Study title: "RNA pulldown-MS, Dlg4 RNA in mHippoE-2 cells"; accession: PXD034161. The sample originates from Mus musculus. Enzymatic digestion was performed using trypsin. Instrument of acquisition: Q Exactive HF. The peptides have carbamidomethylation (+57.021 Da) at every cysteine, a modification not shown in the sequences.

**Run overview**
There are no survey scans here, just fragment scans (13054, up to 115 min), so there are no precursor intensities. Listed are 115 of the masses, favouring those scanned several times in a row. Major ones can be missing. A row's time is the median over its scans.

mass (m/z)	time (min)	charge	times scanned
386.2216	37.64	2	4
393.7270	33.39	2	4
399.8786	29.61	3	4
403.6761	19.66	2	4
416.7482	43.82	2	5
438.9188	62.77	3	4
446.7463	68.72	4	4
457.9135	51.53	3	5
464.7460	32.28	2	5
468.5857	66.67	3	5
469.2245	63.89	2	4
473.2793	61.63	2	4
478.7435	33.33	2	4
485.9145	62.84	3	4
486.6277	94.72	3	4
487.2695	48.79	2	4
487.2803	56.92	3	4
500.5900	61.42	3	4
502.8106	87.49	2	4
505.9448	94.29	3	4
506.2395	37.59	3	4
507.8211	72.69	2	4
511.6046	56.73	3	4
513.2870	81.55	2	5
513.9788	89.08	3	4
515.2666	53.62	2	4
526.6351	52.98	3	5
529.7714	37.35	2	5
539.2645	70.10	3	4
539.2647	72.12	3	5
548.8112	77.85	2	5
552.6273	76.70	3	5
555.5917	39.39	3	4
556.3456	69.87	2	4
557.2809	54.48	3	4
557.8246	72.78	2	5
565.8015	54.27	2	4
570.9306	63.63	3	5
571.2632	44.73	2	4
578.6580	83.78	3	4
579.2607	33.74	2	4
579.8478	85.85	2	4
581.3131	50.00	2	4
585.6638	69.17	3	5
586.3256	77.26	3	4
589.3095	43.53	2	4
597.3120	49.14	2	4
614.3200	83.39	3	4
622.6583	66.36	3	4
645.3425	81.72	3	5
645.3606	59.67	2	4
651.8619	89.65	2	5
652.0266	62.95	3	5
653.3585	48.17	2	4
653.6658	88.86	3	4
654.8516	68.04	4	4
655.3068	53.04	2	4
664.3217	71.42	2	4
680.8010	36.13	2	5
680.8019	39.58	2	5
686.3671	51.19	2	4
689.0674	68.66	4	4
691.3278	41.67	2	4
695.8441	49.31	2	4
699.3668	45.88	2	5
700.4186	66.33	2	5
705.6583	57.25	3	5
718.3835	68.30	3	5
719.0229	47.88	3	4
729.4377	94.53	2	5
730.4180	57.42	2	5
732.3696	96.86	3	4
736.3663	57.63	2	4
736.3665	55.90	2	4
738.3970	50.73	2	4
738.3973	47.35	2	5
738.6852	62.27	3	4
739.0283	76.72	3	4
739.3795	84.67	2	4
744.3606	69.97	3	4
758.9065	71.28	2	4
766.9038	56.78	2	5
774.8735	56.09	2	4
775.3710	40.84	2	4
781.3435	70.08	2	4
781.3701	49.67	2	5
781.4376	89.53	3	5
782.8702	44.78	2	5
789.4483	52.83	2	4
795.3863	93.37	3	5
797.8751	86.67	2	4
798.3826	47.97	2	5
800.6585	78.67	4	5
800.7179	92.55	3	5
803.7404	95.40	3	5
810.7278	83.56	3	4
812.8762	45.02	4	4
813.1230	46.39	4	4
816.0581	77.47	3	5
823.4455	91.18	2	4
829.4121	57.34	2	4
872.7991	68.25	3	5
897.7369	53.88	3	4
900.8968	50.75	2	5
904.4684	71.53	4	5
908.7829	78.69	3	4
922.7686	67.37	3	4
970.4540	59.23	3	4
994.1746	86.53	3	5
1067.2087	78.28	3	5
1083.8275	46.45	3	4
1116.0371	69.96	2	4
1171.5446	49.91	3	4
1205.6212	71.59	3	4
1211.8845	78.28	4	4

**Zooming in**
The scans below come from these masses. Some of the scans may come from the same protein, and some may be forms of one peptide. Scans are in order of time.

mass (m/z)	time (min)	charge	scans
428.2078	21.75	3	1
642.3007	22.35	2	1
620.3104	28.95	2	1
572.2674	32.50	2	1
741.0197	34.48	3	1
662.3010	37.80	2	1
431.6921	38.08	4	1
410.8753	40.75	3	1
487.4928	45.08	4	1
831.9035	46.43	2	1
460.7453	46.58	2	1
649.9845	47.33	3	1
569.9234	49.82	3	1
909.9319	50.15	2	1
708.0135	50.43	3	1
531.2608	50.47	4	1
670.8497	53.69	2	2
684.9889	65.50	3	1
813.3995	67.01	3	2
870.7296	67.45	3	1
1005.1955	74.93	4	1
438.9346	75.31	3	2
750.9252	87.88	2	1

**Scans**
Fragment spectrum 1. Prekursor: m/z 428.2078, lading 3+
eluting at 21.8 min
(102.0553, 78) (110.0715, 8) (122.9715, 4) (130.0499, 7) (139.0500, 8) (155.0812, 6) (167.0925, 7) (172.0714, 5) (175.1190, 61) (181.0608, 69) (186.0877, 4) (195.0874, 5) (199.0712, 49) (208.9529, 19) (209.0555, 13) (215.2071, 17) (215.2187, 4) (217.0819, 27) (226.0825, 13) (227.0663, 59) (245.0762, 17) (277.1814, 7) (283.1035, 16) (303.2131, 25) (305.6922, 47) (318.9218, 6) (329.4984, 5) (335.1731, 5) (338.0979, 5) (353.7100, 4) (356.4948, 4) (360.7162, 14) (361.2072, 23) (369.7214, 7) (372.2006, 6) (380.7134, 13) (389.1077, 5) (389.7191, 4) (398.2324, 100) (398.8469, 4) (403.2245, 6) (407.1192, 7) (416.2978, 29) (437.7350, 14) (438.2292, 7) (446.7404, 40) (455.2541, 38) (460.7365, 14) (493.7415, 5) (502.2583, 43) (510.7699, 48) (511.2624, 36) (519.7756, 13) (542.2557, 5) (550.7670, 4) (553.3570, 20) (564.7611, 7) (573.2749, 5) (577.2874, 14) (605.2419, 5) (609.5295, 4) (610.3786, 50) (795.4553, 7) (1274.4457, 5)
Marked peaks:
y1 175.1190
y2 303.2131
y3 416.2978
y4 553.3570
y4^2+ 277.1814
y5 610.3786
y5^2+ 305.6922
y6^2+ 369.7214
y7 795.4553
y7^2+ 398.2324
y8^2+ 455.2541
y9^2+ 519.7756
y10^2+ 577.2874
b2 245.0762
y6-NH3^2+ 361.2072
y7-NH3^2+ 389.7191
y8-NH3^2+ 446.7404
y9-H2O^2+ 510.7699
y9-NH3^2+ 511.2624
b2-H2O 227.0663
a1 102.0553
a2 217.0819
GH-CO internal 167.0925
NG internal 172.0714
GQ internal 186.0877
GH internal 195.0874
Imm-H 110.0715
Call: EDENGQGHLKR
Confidence: near certain
From: Phosphorylated adapter RNA export protein (Phax, Q9JJT9)

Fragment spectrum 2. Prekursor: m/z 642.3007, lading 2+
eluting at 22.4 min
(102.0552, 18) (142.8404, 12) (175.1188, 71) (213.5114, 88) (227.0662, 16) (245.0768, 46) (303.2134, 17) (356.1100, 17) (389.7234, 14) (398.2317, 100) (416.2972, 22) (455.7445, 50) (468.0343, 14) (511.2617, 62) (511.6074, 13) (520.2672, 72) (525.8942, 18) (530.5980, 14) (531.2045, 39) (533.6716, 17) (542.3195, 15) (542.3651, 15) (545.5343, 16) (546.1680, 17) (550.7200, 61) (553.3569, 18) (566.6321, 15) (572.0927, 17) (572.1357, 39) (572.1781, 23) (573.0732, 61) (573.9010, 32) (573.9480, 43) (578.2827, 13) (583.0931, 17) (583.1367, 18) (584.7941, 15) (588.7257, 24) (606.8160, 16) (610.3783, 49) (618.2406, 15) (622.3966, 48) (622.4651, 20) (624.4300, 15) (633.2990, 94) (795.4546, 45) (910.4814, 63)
Relative to scan 1, this peptide measures about 0.99 Da heavier. Recurring here: that scan's b2, y1, y2, y3, y4, y5, y7 and y7^2+. Shifted by that mass, divided by the ion's charge: that scan's y8^2+ to 455.7445, y9^2+ to 520.2672.
Marked peaks:
y1 175.1188
y2 303.2134
y3 416.2972
y4 553.3569
y5 610.3783
y7 795.4546
y7^2+ 398.2317
y8 910.4814
y8^2+ 455.7445
y9^2+ 520.2672
b2 245.0768
b5 546.1680
y7-NH3^2+ 389.7234
y9-H2O^2+ 511.2617
b2-H2O 227.0662
b3-H2O 356.1100
a1 102.0552
precursor-H2O^2+ 633.2990
Call: EDEN[+0.9840]GQGHLKR
Confidence: near certain
From: Phosphorylated adapter RNA export protein (Phax, Q9JJT9)

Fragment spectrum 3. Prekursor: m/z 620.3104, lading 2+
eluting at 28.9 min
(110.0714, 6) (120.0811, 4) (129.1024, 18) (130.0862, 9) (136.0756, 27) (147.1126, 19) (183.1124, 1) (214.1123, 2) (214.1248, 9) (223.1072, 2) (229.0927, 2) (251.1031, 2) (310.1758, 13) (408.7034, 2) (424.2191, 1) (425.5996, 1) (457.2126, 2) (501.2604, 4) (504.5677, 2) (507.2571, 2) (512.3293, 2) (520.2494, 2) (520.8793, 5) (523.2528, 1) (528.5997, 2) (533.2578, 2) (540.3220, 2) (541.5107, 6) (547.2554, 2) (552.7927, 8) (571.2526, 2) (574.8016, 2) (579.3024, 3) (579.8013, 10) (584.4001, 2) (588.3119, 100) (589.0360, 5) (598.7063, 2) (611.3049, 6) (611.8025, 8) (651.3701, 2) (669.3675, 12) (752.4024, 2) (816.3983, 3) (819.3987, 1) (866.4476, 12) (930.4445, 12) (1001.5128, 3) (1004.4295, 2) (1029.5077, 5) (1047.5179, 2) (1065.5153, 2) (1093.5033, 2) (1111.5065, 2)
Marked peaks:
y1 147.1126
y2 310.1758
y3 424.2191
y4 571.2526
b5 540.3220
b6 669.3675
b7 816.3983
b7^2+ 408.7034
b8 930.4445
b9 1093.5033
b9^2+ 547.2554
y1-H2O 129.1024
y1-NH3 130.0862
y4-CH4SO 507.2571
b7-CH4SO 752.4024
b8-CH4SO 866.4476
b8-NH3^2+ 457.2126
b9-CH4SO 1029.5077
a5 512.3293
a9 1065.5153
precursor-CH4SO^2+ 588.3119
precursor-H2O^2+ 611.3049
precursor-NH3^2+ 611.8025
Imm-Y 136.0756
Call: LGNRVEM[+15.9949]NYK
Confidence: near certain
From: Phosphorylated adapter RNA export protein (Phax, Q9JJT9)

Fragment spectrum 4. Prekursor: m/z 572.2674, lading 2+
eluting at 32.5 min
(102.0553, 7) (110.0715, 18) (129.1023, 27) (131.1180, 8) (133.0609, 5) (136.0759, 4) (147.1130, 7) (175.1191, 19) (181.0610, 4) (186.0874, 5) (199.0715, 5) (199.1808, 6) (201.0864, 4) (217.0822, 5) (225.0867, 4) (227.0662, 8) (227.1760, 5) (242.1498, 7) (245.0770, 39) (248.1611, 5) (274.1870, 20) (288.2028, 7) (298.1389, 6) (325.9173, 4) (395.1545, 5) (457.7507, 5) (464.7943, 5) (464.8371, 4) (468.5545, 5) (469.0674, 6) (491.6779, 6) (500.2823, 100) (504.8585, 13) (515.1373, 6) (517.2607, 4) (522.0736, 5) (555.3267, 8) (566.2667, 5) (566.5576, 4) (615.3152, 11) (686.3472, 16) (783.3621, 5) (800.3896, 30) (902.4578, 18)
Marked peaks:
y1 175.1191
y2 274.1870
y4 500.2823
y5 615.3152
y6 686.3472
y7 800.3896
b2 245.0770
y7-NH3 783.3621
b2-H2O 227.0662
a1 102.0553
a2 217.0822
NA internal 186.0874
Call: EDVNADPEVR
Confidence: near certain
From: tRNA-splicing endonuclease subunit Sen54 (Tsen54, Q8C2A2)

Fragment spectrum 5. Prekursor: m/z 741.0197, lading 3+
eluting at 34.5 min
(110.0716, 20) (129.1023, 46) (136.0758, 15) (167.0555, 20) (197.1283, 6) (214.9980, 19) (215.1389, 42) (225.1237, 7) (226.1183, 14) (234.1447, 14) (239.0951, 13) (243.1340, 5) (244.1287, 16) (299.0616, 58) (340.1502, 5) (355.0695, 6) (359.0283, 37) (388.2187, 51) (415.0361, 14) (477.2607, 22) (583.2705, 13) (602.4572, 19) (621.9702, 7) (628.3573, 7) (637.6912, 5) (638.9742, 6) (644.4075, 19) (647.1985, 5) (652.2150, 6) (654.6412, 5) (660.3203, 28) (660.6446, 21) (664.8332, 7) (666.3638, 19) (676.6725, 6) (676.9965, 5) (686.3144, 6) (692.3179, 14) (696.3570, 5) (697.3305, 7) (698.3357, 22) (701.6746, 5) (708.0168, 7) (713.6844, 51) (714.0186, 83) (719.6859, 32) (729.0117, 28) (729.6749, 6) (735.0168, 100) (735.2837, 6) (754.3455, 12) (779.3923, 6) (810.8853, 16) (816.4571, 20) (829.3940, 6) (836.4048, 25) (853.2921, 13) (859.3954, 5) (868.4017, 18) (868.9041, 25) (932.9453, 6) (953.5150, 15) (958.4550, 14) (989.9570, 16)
Marked peaks:
y2 234.1447
y4 388.2187
y6 644.4075
y8 816.4571
y9 953.5150
y9^2+ 477.2607
y13^2+ 754.3455
y14^2+ 810.8853
y15^2+ 868.4017
y16^3+ 621.9702
y17^2+ 989.9570
b2 243.1340
b7 829.3940
y1-H2O 129.1023
y15-CH4SO^2+ 836.4048
y15-H2O^2+ 859.3954
b2-H2O 225.1237
b3-H2O 340.1502
b5-H2O 583.2705
b6-H2O 696.3570
a2 215.1389
precursor-CH4SO^3+ 719.6859
precursor-H2O^3+ 735.0168
Imm-H 110.0716
Imm-Y 136.0758
y15^2+ isotope 868.9041
Call: ELDKDLDEYM[+15.9949]HGDKKPGSK
Confidence: near certain
From: Phosphorylated adapter RNA export protein (Phax, Q9JJT9)

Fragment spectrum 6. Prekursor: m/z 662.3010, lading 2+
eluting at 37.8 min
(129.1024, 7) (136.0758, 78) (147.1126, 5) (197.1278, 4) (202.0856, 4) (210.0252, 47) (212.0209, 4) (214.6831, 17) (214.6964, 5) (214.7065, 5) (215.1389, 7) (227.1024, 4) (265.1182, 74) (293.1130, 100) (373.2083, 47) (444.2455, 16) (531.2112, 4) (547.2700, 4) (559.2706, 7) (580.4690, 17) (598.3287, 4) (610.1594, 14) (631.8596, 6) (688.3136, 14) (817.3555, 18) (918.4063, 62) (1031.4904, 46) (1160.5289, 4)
Marked peaks:
y1 147.1126
y3 373.2083
y4 444.2455
y5 559.2706
y6 688.3136
y7 817.3555
y8 918.4063
y9 1031.4904
y10 1160.5289
b2 293.1130
y1-H2O 129.1024
a2 265.1182
IT-H2O internal 197.1278
IT internal 215.1389
PE internal 227.1024
Imm-Y 136.0758
Call: YEITEEDAPEK
Confidence: near certain
From: Phosphorylated adapter RNA export protein (Phax, Q9JJT9)

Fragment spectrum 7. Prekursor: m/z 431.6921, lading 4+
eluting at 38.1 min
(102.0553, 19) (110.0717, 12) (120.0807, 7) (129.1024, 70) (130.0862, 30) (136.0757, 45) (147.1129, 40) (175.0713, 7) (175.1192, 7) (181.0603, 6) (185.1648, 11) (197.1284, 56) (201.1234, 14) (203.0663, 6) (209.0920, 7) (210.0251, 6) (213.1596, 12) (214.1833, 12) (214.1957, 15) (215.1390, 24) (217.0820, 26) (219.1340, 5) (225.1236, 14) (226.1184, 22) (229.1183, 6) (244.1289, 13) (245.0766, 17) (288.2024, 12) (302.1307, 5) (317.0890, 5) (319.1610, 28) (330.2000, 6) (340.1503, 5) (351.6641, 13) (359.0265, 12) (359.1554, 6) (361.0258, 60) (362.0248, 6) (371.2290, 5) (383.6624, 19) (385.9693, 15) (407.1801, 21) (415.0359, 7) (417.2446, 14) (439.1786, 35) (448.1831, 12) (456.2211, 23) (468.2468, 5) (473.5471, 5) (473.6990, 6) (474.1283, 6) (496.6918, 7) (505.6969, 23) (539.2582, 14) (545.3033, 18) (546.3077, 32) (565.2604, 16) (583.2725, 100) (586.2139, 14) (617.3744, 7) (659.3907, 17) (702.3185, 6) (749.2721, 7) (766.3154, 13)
Relative to scan 5, the neutral mass is about 497.30 Da lighter. Shifted by that mass, divided by the ion's charge: that scan's y6 to 147.1129 (y1 here), y8 to 319.1610 (y3 here), y9 to 456.2211 (y4 here), y13^2+ to 505.6969 (y8^2+ here).
Marked peaks:
y1 147.1129
y3 319.1610
y4 456.2211
y5^2+ 302.1307
y6 766.3154
y6^2+ 383.6624
y7^2+ 448.1831
y8^2+ 505.6969
y1-H2O 129.1024
y1-NH3 130.0862
y2-H2O 244.1289
y5-CH4SO 539.2582
y6-CH4SO 702.3185
y6-CH4SO^2+ 351.6641
y7-H2O^2+ 439.1786
y8-CH4SO^2+ 473.6990
y8-H2O^2+ 496.6918
b2-H2O 225.1236
b3-H2O 340.1503
b4-H2O 468.2468
b5-H2O 583.2725
a1 102.0553
a2 215.1390
LD-CO internal 201.1234
DE-CO internal 217.0820
LD internal 229.1183
DE internal 245.0766
DKD internal 359.1554
Imm-H 110.0717
Imm-Y 136.0757
Call: ELDKDLDEYM[+15.9949]HGDK
Confidence: near certain
From: Phosphorylated adapter RNA export protein (Phax, Q9JJT9)

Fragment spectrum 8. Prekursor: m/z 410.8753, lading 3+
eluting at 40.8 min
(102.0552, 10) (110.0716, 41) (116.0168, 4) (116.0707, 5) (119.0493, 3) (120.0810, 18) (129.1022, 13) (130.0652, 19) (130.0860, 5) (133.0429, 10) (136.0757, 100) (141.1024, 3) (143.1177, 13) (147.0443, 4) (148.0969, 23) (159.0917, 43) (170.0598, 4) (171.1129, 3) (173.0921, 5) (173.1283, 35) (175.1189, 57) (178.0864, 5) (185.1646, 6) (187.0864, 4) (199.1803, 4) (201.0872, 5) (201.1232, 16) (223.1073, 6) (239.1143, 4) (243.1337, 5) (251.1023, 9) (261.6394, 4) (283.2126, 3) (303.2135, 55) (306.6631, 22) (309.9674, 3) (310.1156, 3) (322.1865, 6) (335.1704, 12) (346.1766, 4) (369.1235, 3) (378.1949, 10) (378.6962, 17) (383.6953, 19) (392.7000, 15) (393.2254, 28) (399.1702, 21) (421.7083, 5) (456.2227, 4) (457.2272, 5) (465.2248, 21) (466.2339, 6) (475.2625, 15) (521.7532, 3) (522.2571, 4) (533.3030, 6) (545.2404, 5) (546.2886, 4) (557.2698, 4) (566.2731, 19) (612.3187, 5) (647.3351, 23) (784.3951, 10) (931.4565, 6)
Marked peaks:
y1 175.1189
y4 546.2886
y5 647.3351
y6 784.3951
y6^2+ 392.7000
y7 931.4565
y7^2+ 466.2339
y9^2+ 566.2731
b2 171.1129
y6-H2O^2+ 383.6953
y7-H2O^2+ 457.2272
y8-H2O^2+ 521.7532
y9-H2O^2+ 557.2698
a2 143.1177
Imm-E 102.0552
Imm-H 110.0716
Imm-F 120.0810
y8-H2O^2+ isotope 522.2571
Call: VAEFHTELER
Confidence: near certain
From: 26S proteasome non-ATPase regulatory subunit 8 (Psmd8, Q9CX56)

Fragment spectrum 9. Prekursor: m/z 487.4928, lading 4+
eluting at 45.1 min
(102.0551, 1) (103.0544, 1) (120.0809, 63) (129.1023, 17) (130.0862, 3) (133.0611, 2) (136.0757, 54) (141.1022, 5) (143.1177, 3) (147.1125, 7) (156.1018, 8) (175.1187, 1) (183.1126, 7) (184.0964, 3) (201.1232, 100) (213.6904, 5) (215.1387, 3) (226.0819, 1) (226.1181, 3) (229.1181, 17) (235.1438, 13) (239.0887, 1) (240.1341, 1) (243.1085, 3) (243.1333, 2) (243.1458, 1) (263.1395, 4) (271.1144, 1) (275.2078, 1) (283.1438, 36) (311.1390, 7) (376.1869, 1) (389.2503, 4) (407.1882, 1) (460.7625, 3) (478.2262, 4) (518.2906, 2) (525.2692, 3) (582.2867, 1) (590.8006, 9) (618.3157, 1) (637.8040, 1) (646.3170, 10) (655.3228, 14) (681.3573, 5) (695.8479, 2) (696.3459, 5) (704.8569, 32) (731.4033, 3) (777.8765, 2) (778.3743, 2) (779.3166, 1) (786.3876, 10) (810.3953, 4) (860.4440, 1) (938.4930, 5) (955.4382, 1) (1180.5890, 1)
Marked peaks:
y1 147.1125
y2 275.2078
y3 389.2503
y4 518.2906
y5 681.3573
y6 810.3953
y7 938.4930
y9 1180.5890
y9^2+ 590.8006
y10^2+ 655.3228
y11^2+ 704.8569
y12^2+ 786.3876
b2 229.1181
b3 376.1869
y1-H2O 129.1023
y1-NH3 130.0862
y8-NH3^2+ 525.2692
y9-NH3^2+ 582.2867
y10-H2O^2+ 646.3170
y11-H2O^2+ 695.8479
y11-NH3^2+ 696.3459
y12-NH3^2+ 777.8765
a2 201.1232
YV-CO internal 235.1438
NQ internal 243.1085
NK internal 243.1458
YV internal 263.1395
FY-CO internal 283.1438
FY internal 311.1390
Imm-E 102.0551
Imm-F 120.0809
Imm-Y 136.0757
y12-NH3^2+ isotope 778.3743
Call: DIFYVENQKEYENKK
Confidence: near certain
From: Phosphorylated adapter RNA export protein (Phax, Q9JJT9)

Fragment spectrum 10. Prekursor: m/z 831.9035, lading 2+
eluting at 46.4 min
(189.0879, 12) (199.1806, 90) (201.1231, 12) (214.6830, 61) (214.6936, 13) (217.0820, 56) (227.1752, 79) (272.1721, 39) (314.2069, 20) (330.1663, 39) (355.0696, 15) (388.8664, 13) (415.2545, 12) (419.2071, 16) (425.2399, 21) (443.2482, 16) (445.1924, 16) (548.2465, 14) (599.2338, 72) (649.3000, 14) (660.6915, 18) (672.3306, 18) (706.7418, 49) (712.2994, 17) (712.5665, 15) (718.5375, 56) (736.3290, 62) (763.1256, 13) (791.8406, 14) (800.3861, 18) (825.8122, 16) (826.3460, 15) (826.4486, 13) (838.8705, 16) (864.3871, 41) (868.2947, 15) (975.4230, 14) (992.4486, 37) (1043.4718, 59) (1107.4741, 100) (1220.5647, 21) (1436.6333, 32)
Marked peaks:
y2 272.1721
y3 419.2071
y4 548.2465
y5 649.3000
y6 736.3290
y7 864.3871
y8 992.4486
y9 1107.4741
y10 1220.5647
y12 1436.6333
b2 227.1752
b3 314.2069
b4 443.2482
y6-CH4SO 672.3306
y7-CH4SO 800.3861
y8-NH3 975.4230
y9-CH4SO 1043.4718
b4-H2O 425.2399
a2 199.1806
a4 415.2545
ST internal 189.0879
LS internal 201.1231
SE internal 217.0820
LSE internal 330.1663
SELD internal 445.1924
Call: LLSELDQQSTEM[+15.9949]PR
Confidence: near certain
From: Double-stranded RNA-binding protein Staufen homolog 1 (Stau1, Q9Z108)

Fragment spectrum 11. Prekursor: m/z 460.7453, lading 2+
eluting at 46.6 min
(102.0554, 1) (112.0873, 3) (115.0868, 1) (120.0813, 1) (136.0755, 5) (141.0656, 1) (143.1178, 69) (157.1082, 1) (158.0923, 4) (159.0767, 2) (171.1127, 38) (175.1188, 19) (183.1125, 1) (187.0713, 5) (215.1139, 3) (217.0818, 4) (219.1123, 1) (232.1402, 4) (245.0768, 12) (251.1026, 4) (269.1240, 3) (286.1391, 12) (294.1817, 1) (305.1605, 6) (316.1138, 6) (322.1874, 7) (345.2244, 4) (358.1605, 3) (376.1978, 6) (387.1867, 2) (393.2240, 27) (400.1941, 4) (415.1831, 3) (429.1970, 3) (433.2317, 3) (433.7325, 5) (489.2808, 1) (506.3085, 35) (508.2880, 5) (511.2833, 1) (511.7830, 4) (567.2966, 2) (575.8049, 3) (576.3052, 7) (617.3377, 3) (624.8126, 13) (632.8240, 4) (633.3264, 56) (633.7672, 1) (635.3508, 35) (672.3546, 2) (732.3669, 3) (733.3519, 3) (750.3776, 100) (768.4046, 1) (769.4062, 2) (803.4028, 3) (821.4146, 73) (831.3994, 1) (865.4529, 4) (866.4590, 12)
Marked peaks:
y1 175.1188
y2 322.1874
y3 393.2240
y4 506.3085
y5 635.3508
y6 750.3776
y7 821.4146
b2 171.1127
b3 286.1391
b4 415.1831
y1-H2O 157.1082
y1-NH3 158.0923
y2-NH3 305.1605
y3-NH3 376.1978
y4-NH3 489.2808
y5-H2O 617.3377
y6-H2O 732.3669
y6-NH3 733.3519
y7-H2O 803.4028
a2 143.1178
a4 387.1867
AD-CO internal 159.0767
AD internal 187.0713
DE-CO internal 217.0818
AF internal 219.1123
DE internal 245.0768
ADE internal 316.1138
DEI internal 358.1605
ADEI internal 429.1970
Imm-E 102.0554
Imm-R-NH3 112.0873
Imm-F 120.0813
Call: VADEIAFR
Confidence: near certain
From: Phosphorylated adapter RNA export protein (Phax, Q9JJT9)
Probably mixed in: INERPPYYLGR (3+), giving y2 232.1402, y3 345.2244, y4 508.2880, y6 768.4046, y7 865.4529

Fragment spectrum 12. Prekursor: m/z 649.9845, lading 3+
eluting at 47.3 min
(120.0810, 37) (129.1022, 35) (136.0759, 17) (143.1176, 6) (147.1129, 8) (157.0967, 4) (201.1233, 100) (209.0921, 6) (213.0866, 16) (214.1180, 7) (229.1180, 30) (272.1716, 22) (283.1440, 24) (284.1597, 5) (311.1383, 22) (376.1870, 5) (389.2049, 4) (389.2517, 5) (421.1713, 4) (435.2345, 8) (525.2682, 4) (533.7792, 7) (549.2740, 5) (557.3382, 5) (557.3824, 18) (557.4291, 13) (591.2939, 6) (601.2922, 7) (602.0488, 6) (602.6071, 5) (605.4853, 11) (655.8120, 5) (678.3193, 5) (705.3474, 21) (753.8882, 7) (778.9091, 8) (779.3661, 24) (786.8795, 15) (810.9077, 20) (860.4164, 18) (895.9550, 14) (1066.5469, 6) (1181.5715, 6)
Compared with scan 9, this peptide measures about 0.99 Da heavier. Recurring here: that scan's b2, b3, y1 and y3. Moved by the same mass, divided by the ion's charge: that scan's y9 to 1181.5715, y9^2+ to 591.2939, y10^2+ to 655.8120, y11^2+ to 705.3474, y12^2+ to 786.8795.
Marked peaks:
y1 147.1129
y3 389.2517
y8 1066.5469
y8^2+ 533.7792
y9 1181.5715
y9^2+ 591.2939
y10^2+ 655.8120
y11^2+ 705.3474
y12^2+ 786.8795
y13^2+ 860.4164
b2 229.1180
b3 376.1870
y1-H2O 129.1022
y8-NH3^2+ 525.2682
a2 201.1233
FY-CO internal 283.1440
FY internal 311.1383
Imm-F 120.0810
Imm-Y 136.0759
Call: DIFYVEN[+0.9840]QKEYENKK
Confidence: near certain
From: Phosphorylated adapter RNA export protein (Phax, Q9JJT9)

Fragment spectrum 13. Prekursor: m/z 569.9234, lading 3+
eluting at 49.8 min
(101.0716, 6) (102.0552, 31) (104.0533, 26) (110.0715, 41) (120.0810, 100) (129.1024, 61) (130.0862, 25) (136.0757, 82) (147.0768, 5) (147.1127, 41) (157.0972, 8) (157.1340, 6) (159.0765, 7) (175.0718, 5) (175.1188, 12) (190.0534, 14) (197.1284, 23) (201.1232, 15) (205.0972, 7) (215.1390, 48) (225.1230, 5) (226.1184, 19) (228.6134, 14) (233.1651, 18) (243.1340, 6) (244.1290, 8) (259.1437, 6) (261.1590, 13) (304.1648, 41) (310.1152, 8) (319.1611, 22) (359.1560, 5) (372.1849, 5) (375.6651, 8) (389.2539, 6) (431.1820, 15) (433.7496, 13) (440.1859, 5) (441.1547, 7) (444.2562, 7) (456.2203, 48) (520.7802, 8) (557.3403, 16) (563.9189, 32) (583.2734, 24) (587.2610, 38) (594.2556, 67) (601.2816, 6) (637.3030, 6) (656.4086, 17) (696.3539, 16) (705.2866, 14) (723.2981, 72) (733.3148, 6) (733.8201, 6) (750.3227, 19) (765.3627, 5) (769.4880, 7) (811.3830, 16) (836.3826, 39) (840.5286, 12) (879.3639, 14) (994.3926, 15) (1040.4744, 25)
Against scan 7, the neutral mass is about 15.99 Da lighter. Shared peaks include scan 7's y1, y3 and y4. Shifted by that mass, divided by the ion's charge: that scan's y6 to 750.3227, y6^2+ to 375.6651, y7^2+ to 440.1859.
Marked peaks:
y1 147.1127
y3 319.1611
y4 456.2203
y4^2+ 228.6134
y5 587.2610
y6 750.3227
y6^2+ 375.6651
y7 879.3639
y7^2+ 440.1859
y8 994.3926
y12^2+ 733.3148
b2 243.1340
b5 601.2816
y1-H2O 129.1024
y1-NH3 130.0862
y2-H2O 244.1290
y7-H2O^2+ 431.1820
b2-H2O 225.1230
b5-H2O 583.2734
b6-H2O 696.3539
b7-H2O 811.3830
a1 102.0552
a2 215.1390
precursor-H2O^3+ 563.9189
HGD internal 310.1152
DKD internal 359.1560
MHGD internal 441.1547
Imm-M 104.0533
Imm-H 110.0715
Imm-Y 136.0757
y12^2+ isotope 733.8201
Call: ELDKDLDEYMHGDK
Confidence: near certain
From: Phosphorylated adapter RNA export protein (Phax, Q9JJT9)
Probably mixed in: ATQALVLAPTR (2+), giving y1 175.1188, b4 372.1849, y4 444.2562, y5 557.3403, y6 656.4086, y7 769.4880, y8 840.5286

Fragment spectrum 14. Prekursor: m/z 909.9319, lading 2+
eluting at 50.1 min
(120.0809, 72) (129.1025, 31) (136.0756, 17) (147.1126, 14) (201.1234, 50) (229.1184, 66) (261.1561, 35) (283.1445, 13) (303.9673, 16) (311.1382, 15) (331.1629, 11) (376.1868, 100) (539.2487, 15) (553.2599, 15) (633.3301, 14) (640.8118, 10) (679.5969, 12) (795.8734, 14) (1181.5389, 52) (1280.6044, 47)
Relative to scan 9, the neutral mass is about 128.09 Da lighter. Shared peaks include scan 9's b2, b3 and y1. Shifted by that mass, divided by the ion's charge: that scan's y3 to 261.1561 (y2 here), y5 to 553.2599 (y4 here), y11^2+ to 640.8118 (y10^2+ here).
Marked peaks:
y1 147.1126
y2 261.1561
y4 553.2599
y9 1181.5389
y10 1280.6044
y10^2+ 640.8118
y12^2+ 795.8734
b2 229.1184
b3 376.1868
b4 539.2487
y1-H2O 129.1025
a2 201.1234
FY-CO internal 283.1445
FY internal 311.1382
Imm-F 120.0809
Imm-Y 136.0756
Call: DIFYVENQKEYENK
Confidence: near certain
From: Phosphorylated adapter RNA export protein (Phax, Q9JJT9)

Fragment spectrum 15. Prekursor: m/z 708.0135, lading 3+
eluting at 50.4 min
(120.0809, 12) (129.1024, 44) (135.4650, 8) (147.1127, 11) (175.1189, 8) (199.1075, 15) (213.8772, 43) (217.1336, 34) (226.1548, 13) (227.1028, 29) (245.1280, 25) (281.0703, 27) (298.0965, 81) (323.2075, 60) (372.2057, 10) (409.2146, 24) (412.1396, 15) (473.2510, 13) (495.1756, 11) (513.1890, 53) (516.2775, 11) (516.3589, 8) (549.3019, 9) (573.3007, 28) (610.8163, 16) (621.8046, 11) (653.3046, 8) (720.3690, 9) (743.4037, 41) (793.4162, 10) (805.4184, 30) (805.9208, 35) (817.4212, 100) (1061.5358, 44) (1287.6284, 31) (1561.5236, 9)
Marked peaks:
y1 147.1127
y5 516.2775
y6 573.3007
y7 720.3690
y8 817.4212
y8^2+ 409.2146
y10 1061.5358
y12 1287.6284
y15^2+ 805.4184
b2 298.0965
b3 412.1396
b4 513.1890
b11^2+ 653.3046
y1-H2O 129.1024
b4-H2O 495.1756
TP internal 199.1075
PF-CO internal 217.1336
PK internal 226.1548
PE internal 227.1028
PF internal 245.1280
PPK internal 323.2075
PPKPE internal 549.3019
Imm-F 120.0809
y15^2+ isotope 805.9208
Call: CHNTPPKPEPFPFGPSGQK
Confidence: near certain
From: Phosphorylated adapter RNA export protein (Phax, Q9JJT9)

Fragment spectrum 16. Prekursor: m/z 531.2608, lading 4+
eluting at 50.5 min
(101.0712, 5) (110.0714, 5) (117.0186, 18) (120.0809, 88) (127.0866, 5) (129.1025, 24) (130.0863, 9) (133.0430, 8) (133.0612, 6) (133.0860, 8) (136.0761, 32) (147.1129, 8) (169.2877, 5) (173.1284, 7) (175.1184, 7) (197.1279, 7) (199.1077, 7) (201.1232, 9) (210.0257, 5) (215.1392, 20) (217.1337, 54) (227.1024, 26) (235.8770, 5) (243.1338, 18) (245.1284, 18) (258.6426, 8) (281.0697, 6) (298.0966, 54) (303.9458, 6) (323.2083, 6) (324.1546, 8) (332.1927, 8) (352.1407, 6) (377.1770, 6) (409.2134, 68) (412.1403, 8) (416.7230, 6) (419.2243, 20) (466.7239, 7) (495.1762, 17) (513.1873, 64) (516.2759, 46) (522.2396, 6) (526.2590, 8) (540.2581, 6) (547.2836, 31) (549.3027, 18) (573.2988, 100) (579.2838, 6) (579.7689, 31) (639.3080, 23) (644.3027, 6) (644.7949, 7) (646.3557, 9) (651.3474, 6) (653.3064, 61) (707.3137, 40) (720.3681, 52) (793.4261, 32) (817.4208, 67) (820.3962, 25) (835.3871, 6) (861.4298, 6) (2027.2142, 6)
Same neutral mass as scan 15, at another charge and at about the same time. Shared peaks include that scan's b4, b11^2+, y1, y5, y6, y7, y8 and y8^2+.
Marked peaks:
y1 147.1129
y3 332.1927
y4 419.2243
y5 516.2759
y5^2+ 258.6426
y6 573.2988
y7 720.3681
y8 817.4208
y8^2+ 409.2134
b2 298.0966
b3 412.1403
b4 513.1873
b7 835.3871
b8^2+ 466.7239
b10^2+ 579.7689
b11^2+ 653.3064
y1-H2O 129.1025
y1-NH3 130.0863
b4-H2O 495.1762
b9-H2O^2+ 522.2396
b11-H2O^2+ 644.3027
b11-NH3^2+ 644.7949
a1 133.0430
TP internal 199.1077
PF-CO internal 217.1337
PE internal 227.1024
PF internal 245.1284
PPK internal 323.2083
PEP internal 324.1546
PPKPE internal 549.3027
PPKPEP internal 646.3557
Imm-Q 101.0712
Imm-H 110.0714
Imm-F 120.0809
Call: CHNTPPKPEPFPFGPSGQK
Confidence: near certain
From: Phosphorylated adapter RNA export protein (Phax, Q9JJT9)

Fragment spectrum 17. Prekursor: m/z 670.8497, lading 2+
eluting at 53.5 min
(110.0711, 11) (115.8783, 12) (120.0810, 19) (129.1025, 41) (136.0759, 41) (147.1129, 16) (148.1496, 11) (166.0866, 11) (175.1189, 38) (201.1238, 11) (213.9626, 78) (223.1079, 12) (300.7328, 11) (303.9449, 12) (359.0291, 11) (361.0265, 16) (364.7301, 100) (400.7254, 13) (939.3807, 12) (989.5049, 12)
Marked peaks: none
Call: no confident match

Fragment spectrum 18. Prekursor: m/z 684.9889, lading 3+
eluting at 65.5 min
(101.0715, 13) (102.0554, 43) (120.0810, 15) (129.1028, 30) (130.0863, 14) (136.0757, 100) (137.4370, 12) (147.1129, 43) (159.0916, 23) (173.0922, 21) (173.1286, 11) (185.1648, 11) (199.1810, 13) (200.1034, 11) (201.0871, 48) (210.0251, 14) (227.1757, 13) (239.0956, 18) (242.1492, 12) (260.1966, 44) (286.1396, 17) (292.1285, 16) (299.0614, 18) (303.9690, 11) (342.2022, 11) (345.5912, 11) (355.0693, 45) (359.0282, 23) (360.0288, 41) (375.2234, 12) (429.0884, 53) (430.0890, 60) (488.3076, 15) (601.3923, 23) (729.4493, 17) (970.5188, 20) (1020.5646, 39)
Marked peaks:
y1 147.1129
y2 260.1966
y3 375.2234
y4 488.3076
y5 601.3923
y6 729.4493
y8 1020.5646
b2 201.0871
y1-H2O 129.1028
y1-NH3 130.0863
a2 173.0922
LLD internal 342.2022
Imm-Q 101.0715
Imm-E 102.0554
Imm-Y 136.0757
Call: AETECQNAEYQQLLDIK
Confidence: near certain
From: Keratin, type I cytoskeletal 10 (Krt10, P02535) (or a close relative), a common contaminant

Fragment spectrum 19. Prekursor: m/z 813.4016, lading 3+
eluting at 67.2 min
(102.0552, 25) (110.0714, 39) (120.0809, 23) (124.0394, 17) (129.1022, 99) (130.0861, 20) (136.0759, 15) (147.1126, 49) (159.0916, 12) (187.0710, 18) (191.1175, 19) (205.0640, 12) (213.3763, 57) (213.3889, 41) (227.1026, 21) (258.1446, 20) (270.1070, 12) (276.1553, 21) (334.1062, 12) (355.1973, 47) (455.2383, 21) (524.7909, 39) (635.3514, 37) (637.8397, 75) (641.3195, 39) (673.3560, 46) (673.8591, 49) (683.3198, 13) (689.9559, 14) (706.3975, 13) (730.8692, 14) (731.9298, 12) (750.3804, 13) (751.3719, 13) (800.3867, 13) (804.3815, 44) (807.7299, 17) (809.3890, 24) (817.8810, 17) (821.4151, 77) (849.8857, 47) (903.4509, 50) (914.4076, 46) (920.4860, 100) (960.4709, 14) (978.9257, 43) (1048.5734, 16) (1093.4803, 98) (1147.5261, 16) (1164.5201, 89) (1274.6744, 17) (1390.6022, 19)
Relative to scan 11, the neutral mass is about 1517.71 Da heavier. Recurring here: scan 11's y5, y6 and y7.
Marked peaks:
y5 635.3514
y6 750.3804
y7 821.4151
y8 920.4860
y9 1048.5734
y9^2+ 524.7909
y11 1274.6744
y11^2+ 637.8397
y12^2+ 673.3560
y13^2+ 730.8692
b9 1093.4803
b10 1164.5201
b12 1390.6022
b14^2+ 809.3890
y7-NH3 804.3815
y8-NH3 903.4509
b14-H2O^2+ 800.3867
precursor-NH3^3+ 807.7299
DA internal 187.0710
PE internal 227.1026
EK internal 258.1446
PEK internal 355.1973
Imm-E 102.0552
Imm-F 120.0809
Imm-Y 136.0759
y12^2+ isotope 673.8591
Call: GRYEITEEDAPEKVADEIAFR
Confidence: very likely
From: Phosphorylated adapter RNA export protein (Phax, Q9JJT9)

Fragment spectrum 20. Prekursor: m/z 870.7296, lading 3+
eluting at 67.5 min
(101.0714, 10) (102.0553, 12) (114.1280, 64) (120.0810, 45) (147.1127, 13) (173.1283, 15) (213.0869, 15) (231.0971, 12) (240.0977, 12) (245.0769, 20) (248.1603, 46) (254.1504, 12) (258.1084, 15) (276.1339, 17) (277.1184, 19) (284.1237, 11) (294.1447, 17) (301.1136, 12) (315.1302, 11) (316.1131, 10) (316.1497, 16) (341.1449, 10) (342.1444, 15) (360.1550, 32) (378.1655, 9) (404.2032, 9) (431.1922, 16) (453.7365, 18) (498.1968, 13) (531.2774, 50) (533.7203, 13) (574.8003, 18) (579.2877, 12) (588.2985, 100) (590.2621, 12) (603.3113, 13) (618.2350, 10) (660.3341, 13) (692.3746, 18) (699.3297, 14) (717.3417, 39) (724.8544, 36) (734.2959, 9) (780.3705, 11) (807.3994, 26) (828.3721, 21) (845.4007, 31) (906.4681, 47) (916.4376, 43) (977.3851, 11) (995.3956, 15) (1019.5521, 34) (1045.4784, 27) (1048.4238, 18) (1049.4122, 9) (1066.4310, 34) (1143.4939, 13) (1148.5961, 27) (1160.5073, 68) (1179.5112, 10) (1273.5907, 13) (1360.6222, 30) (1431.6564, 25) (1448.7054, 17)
Marked peaks:
y1 147.1127
y2 248.1603
y5 531.2774
y6 588.2985
y7 717.3417
y8 845.4007
y9 916.4376
y10 1045.4784
y11 1160.5073
y12 1273.5907
y13 1360.6222
y14 1431.6564
b2 231.0971
b3 378.1655
b9 995.3956
b10 1066.4310
b11 1179.5112
y7-H2O 699.3297
y8-NH3 828.3721
b2-H2O 213.0869
b3-H2O 360.1550
b4-H2O 431.1922
b7-H2O 734.2959
b9-H2O 977.3851
b10-H2O 1048.4238
b10-NH3 1049.4122
a1 102.0553
QE-H2O internal 240.0977
DE internal 245.0769
QE internal 258.1084
EGP internal 284.1237
NEA internal 315.1302
DEA internal 316.1131
SLD internal 316.1497
EGPG internal 341.1449
Imm-Q 101.0714
Imm-F 120.0810
Call: ETFASDTNEALASLDEAQEGPGETK
Confidence: near certain
From: Phosphorylated adapter RNA export protein (Phax, Q9JJT9)

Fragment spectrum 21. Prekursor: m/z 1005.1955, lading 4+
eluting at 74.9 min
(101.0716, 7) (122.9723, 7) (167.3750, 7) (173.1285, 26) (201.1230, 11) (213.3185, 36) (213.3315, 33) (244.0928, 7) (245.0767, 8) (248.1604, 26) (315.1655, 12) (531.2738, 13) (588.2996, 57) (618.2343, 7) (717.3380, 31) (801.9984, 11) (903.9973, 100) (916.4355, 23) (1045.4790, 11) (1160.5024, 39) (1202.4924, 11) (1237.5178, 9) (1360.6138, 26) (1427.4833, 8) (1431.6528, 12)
Against scan 20, the neutral mass is about 1407.59 Da heavier. The peaks in common include scan 20's y5, y6, y7, y9, y10, y11, y13 and y14.
Marked peaks:
y2 248.1604
y5 531.2738
y6 588.2996
y7 717.3380
y9 916.4355
y10 1045.4790
y11 1160.5024
y13 1360.6138
y14 1431.6528
b2 201.1230
b3 315.1655
b22^2+ 1237.5178
a2 173.1285
NE internal 244.0928
ED internal 245.0767
Imm-Q 101.0716
Call: SLNFQEDDDTSRETFASDTNEALASLDEAQEGPGETK
Confidence: very likely
From: Phosphorylated adapter RNA export protein (Phax, Q9JJT9)

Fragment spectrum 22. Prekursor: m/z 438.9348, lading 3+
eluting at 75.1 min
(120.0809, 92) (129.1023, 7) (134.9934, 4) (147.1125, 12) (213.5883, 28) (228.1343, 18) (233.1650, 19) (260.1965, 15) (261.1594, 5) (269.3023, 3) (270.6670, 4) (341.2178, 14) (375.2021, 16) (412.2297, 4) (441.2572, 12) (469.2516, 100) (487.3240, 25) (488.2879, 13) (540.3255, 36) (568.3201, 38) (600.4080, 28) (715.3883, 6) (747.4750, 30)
Marked peaks:
y1 147.1125
y2 260.1965
y4 487.3240
y5 600.4080
y6 747.4750
b4 412.2297
b5 469.2516
b6 568.3201
b7 715.3883
y1-H2O 129.1023
a5 441.2572
a6 540.3255
LN internal 228.1343
FL-CO internal 233.1650
FL internal 261.1594
LNL internal 341.2178
FLN internal 375.2021
FLNL internal 488.2879
Imm-F 120.0809
Call: RTPGGVFLNLLK
Confidence: near certain
From: Phosphorylated adapter RNA export protein (Phax, Q9JJT9)

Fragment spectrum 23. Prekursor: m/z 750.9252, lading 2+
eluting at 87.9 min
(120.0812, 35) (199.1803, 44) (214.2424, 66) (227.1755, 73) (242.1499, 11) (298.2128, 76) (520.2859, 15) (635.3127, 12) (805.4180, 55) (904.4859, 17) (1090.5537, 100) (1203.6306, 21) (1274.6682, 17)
Marked peaks:
y4 520.2859
y5 635.3127
y7 805.4180
y8 904.4859
y10 1090.5537
y11 1203.6306
y12 1274.6682
b2 227.1755
b3 298.2128
a2 199.1803
AIG internal 242.1499
Imm-F 120.0812
Call: LLAIGEVGLDFTPR
Confidence: near certain
From: Putative deoxyribonuclease TATDN3 (Tatdn3, Q3U1C6)

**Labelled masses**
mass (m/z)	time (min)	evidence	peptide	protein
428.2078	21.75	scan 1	EDENGQGHLKR	Phax
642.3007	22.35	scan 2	EDEN[+0.9840]GQGHLKR	Phax
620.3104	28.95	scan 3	LGNRVEM[+15.9949]NYK	Phax
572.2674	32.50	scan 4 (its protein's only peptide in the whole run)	EDVNADPEVR	Tsen54 (rests on one peptide)
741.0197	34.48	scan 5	ELDKDLDEYM[+15.9949]HGDKKPGSK	Phax
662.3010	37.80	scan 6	YEITEEDAPEK	Phax
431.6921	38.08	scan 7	ELDKDLDEYM[+15.9949]HGDK	Phax
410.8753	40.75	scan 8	VAEFHTELER	Psmd8
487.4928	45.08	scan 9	DIFYVENQKEYENKK	Phax
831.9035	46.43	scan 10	LLSELDQQSTEM[+15.9949]PR	Stau1
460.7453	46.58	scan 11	VADEIAFR	Phax
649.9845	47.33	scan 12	DIFYVEN[+0.9840]QKEYENKK	Phax
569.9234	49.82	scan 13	ELDKDLDEYMHGDK	Phax
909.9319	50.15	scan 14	DIFYVENQKEYENK	Phax
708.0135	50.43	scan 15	CHNTPPKPEPFPFGPSGQK	Phax
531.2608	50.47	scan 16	CHNTPPKPEPFPFGPSGQK	Phax
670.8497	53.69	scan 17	no label	-
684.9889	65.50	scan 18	AETECQNAEYQQLLDIK	Krt10 (or a close relative), a contaminant
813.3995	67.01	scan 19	GRYEITEEDAPEKVADEIAFR	Phax
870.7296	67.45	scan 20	ETFASDTNEALASLDEAQEGPGETK	Phax
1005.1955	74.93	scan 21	SLNFQEDDDTSRETFASDTNEALASLDEAQEGPGETK	Phax
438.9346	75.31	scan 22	RTPGGVFLNLLK	Phax
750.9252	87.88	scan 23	LLAIGEVGLDFTPR	Tatdn3

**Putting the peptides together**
- Scans 1, 2, 3, 5, 6, 7, 9, 11, 12, 13, 14, 15, 16, 19, 20, 21 and 22: 13 peptides of Phosphorylated adapter RNA export protein (Phax, Q9JJT9). These scans cover residues 77-95, 161-190, 198-228, 274-285, 297-311 and 331-367 of its 385 residues.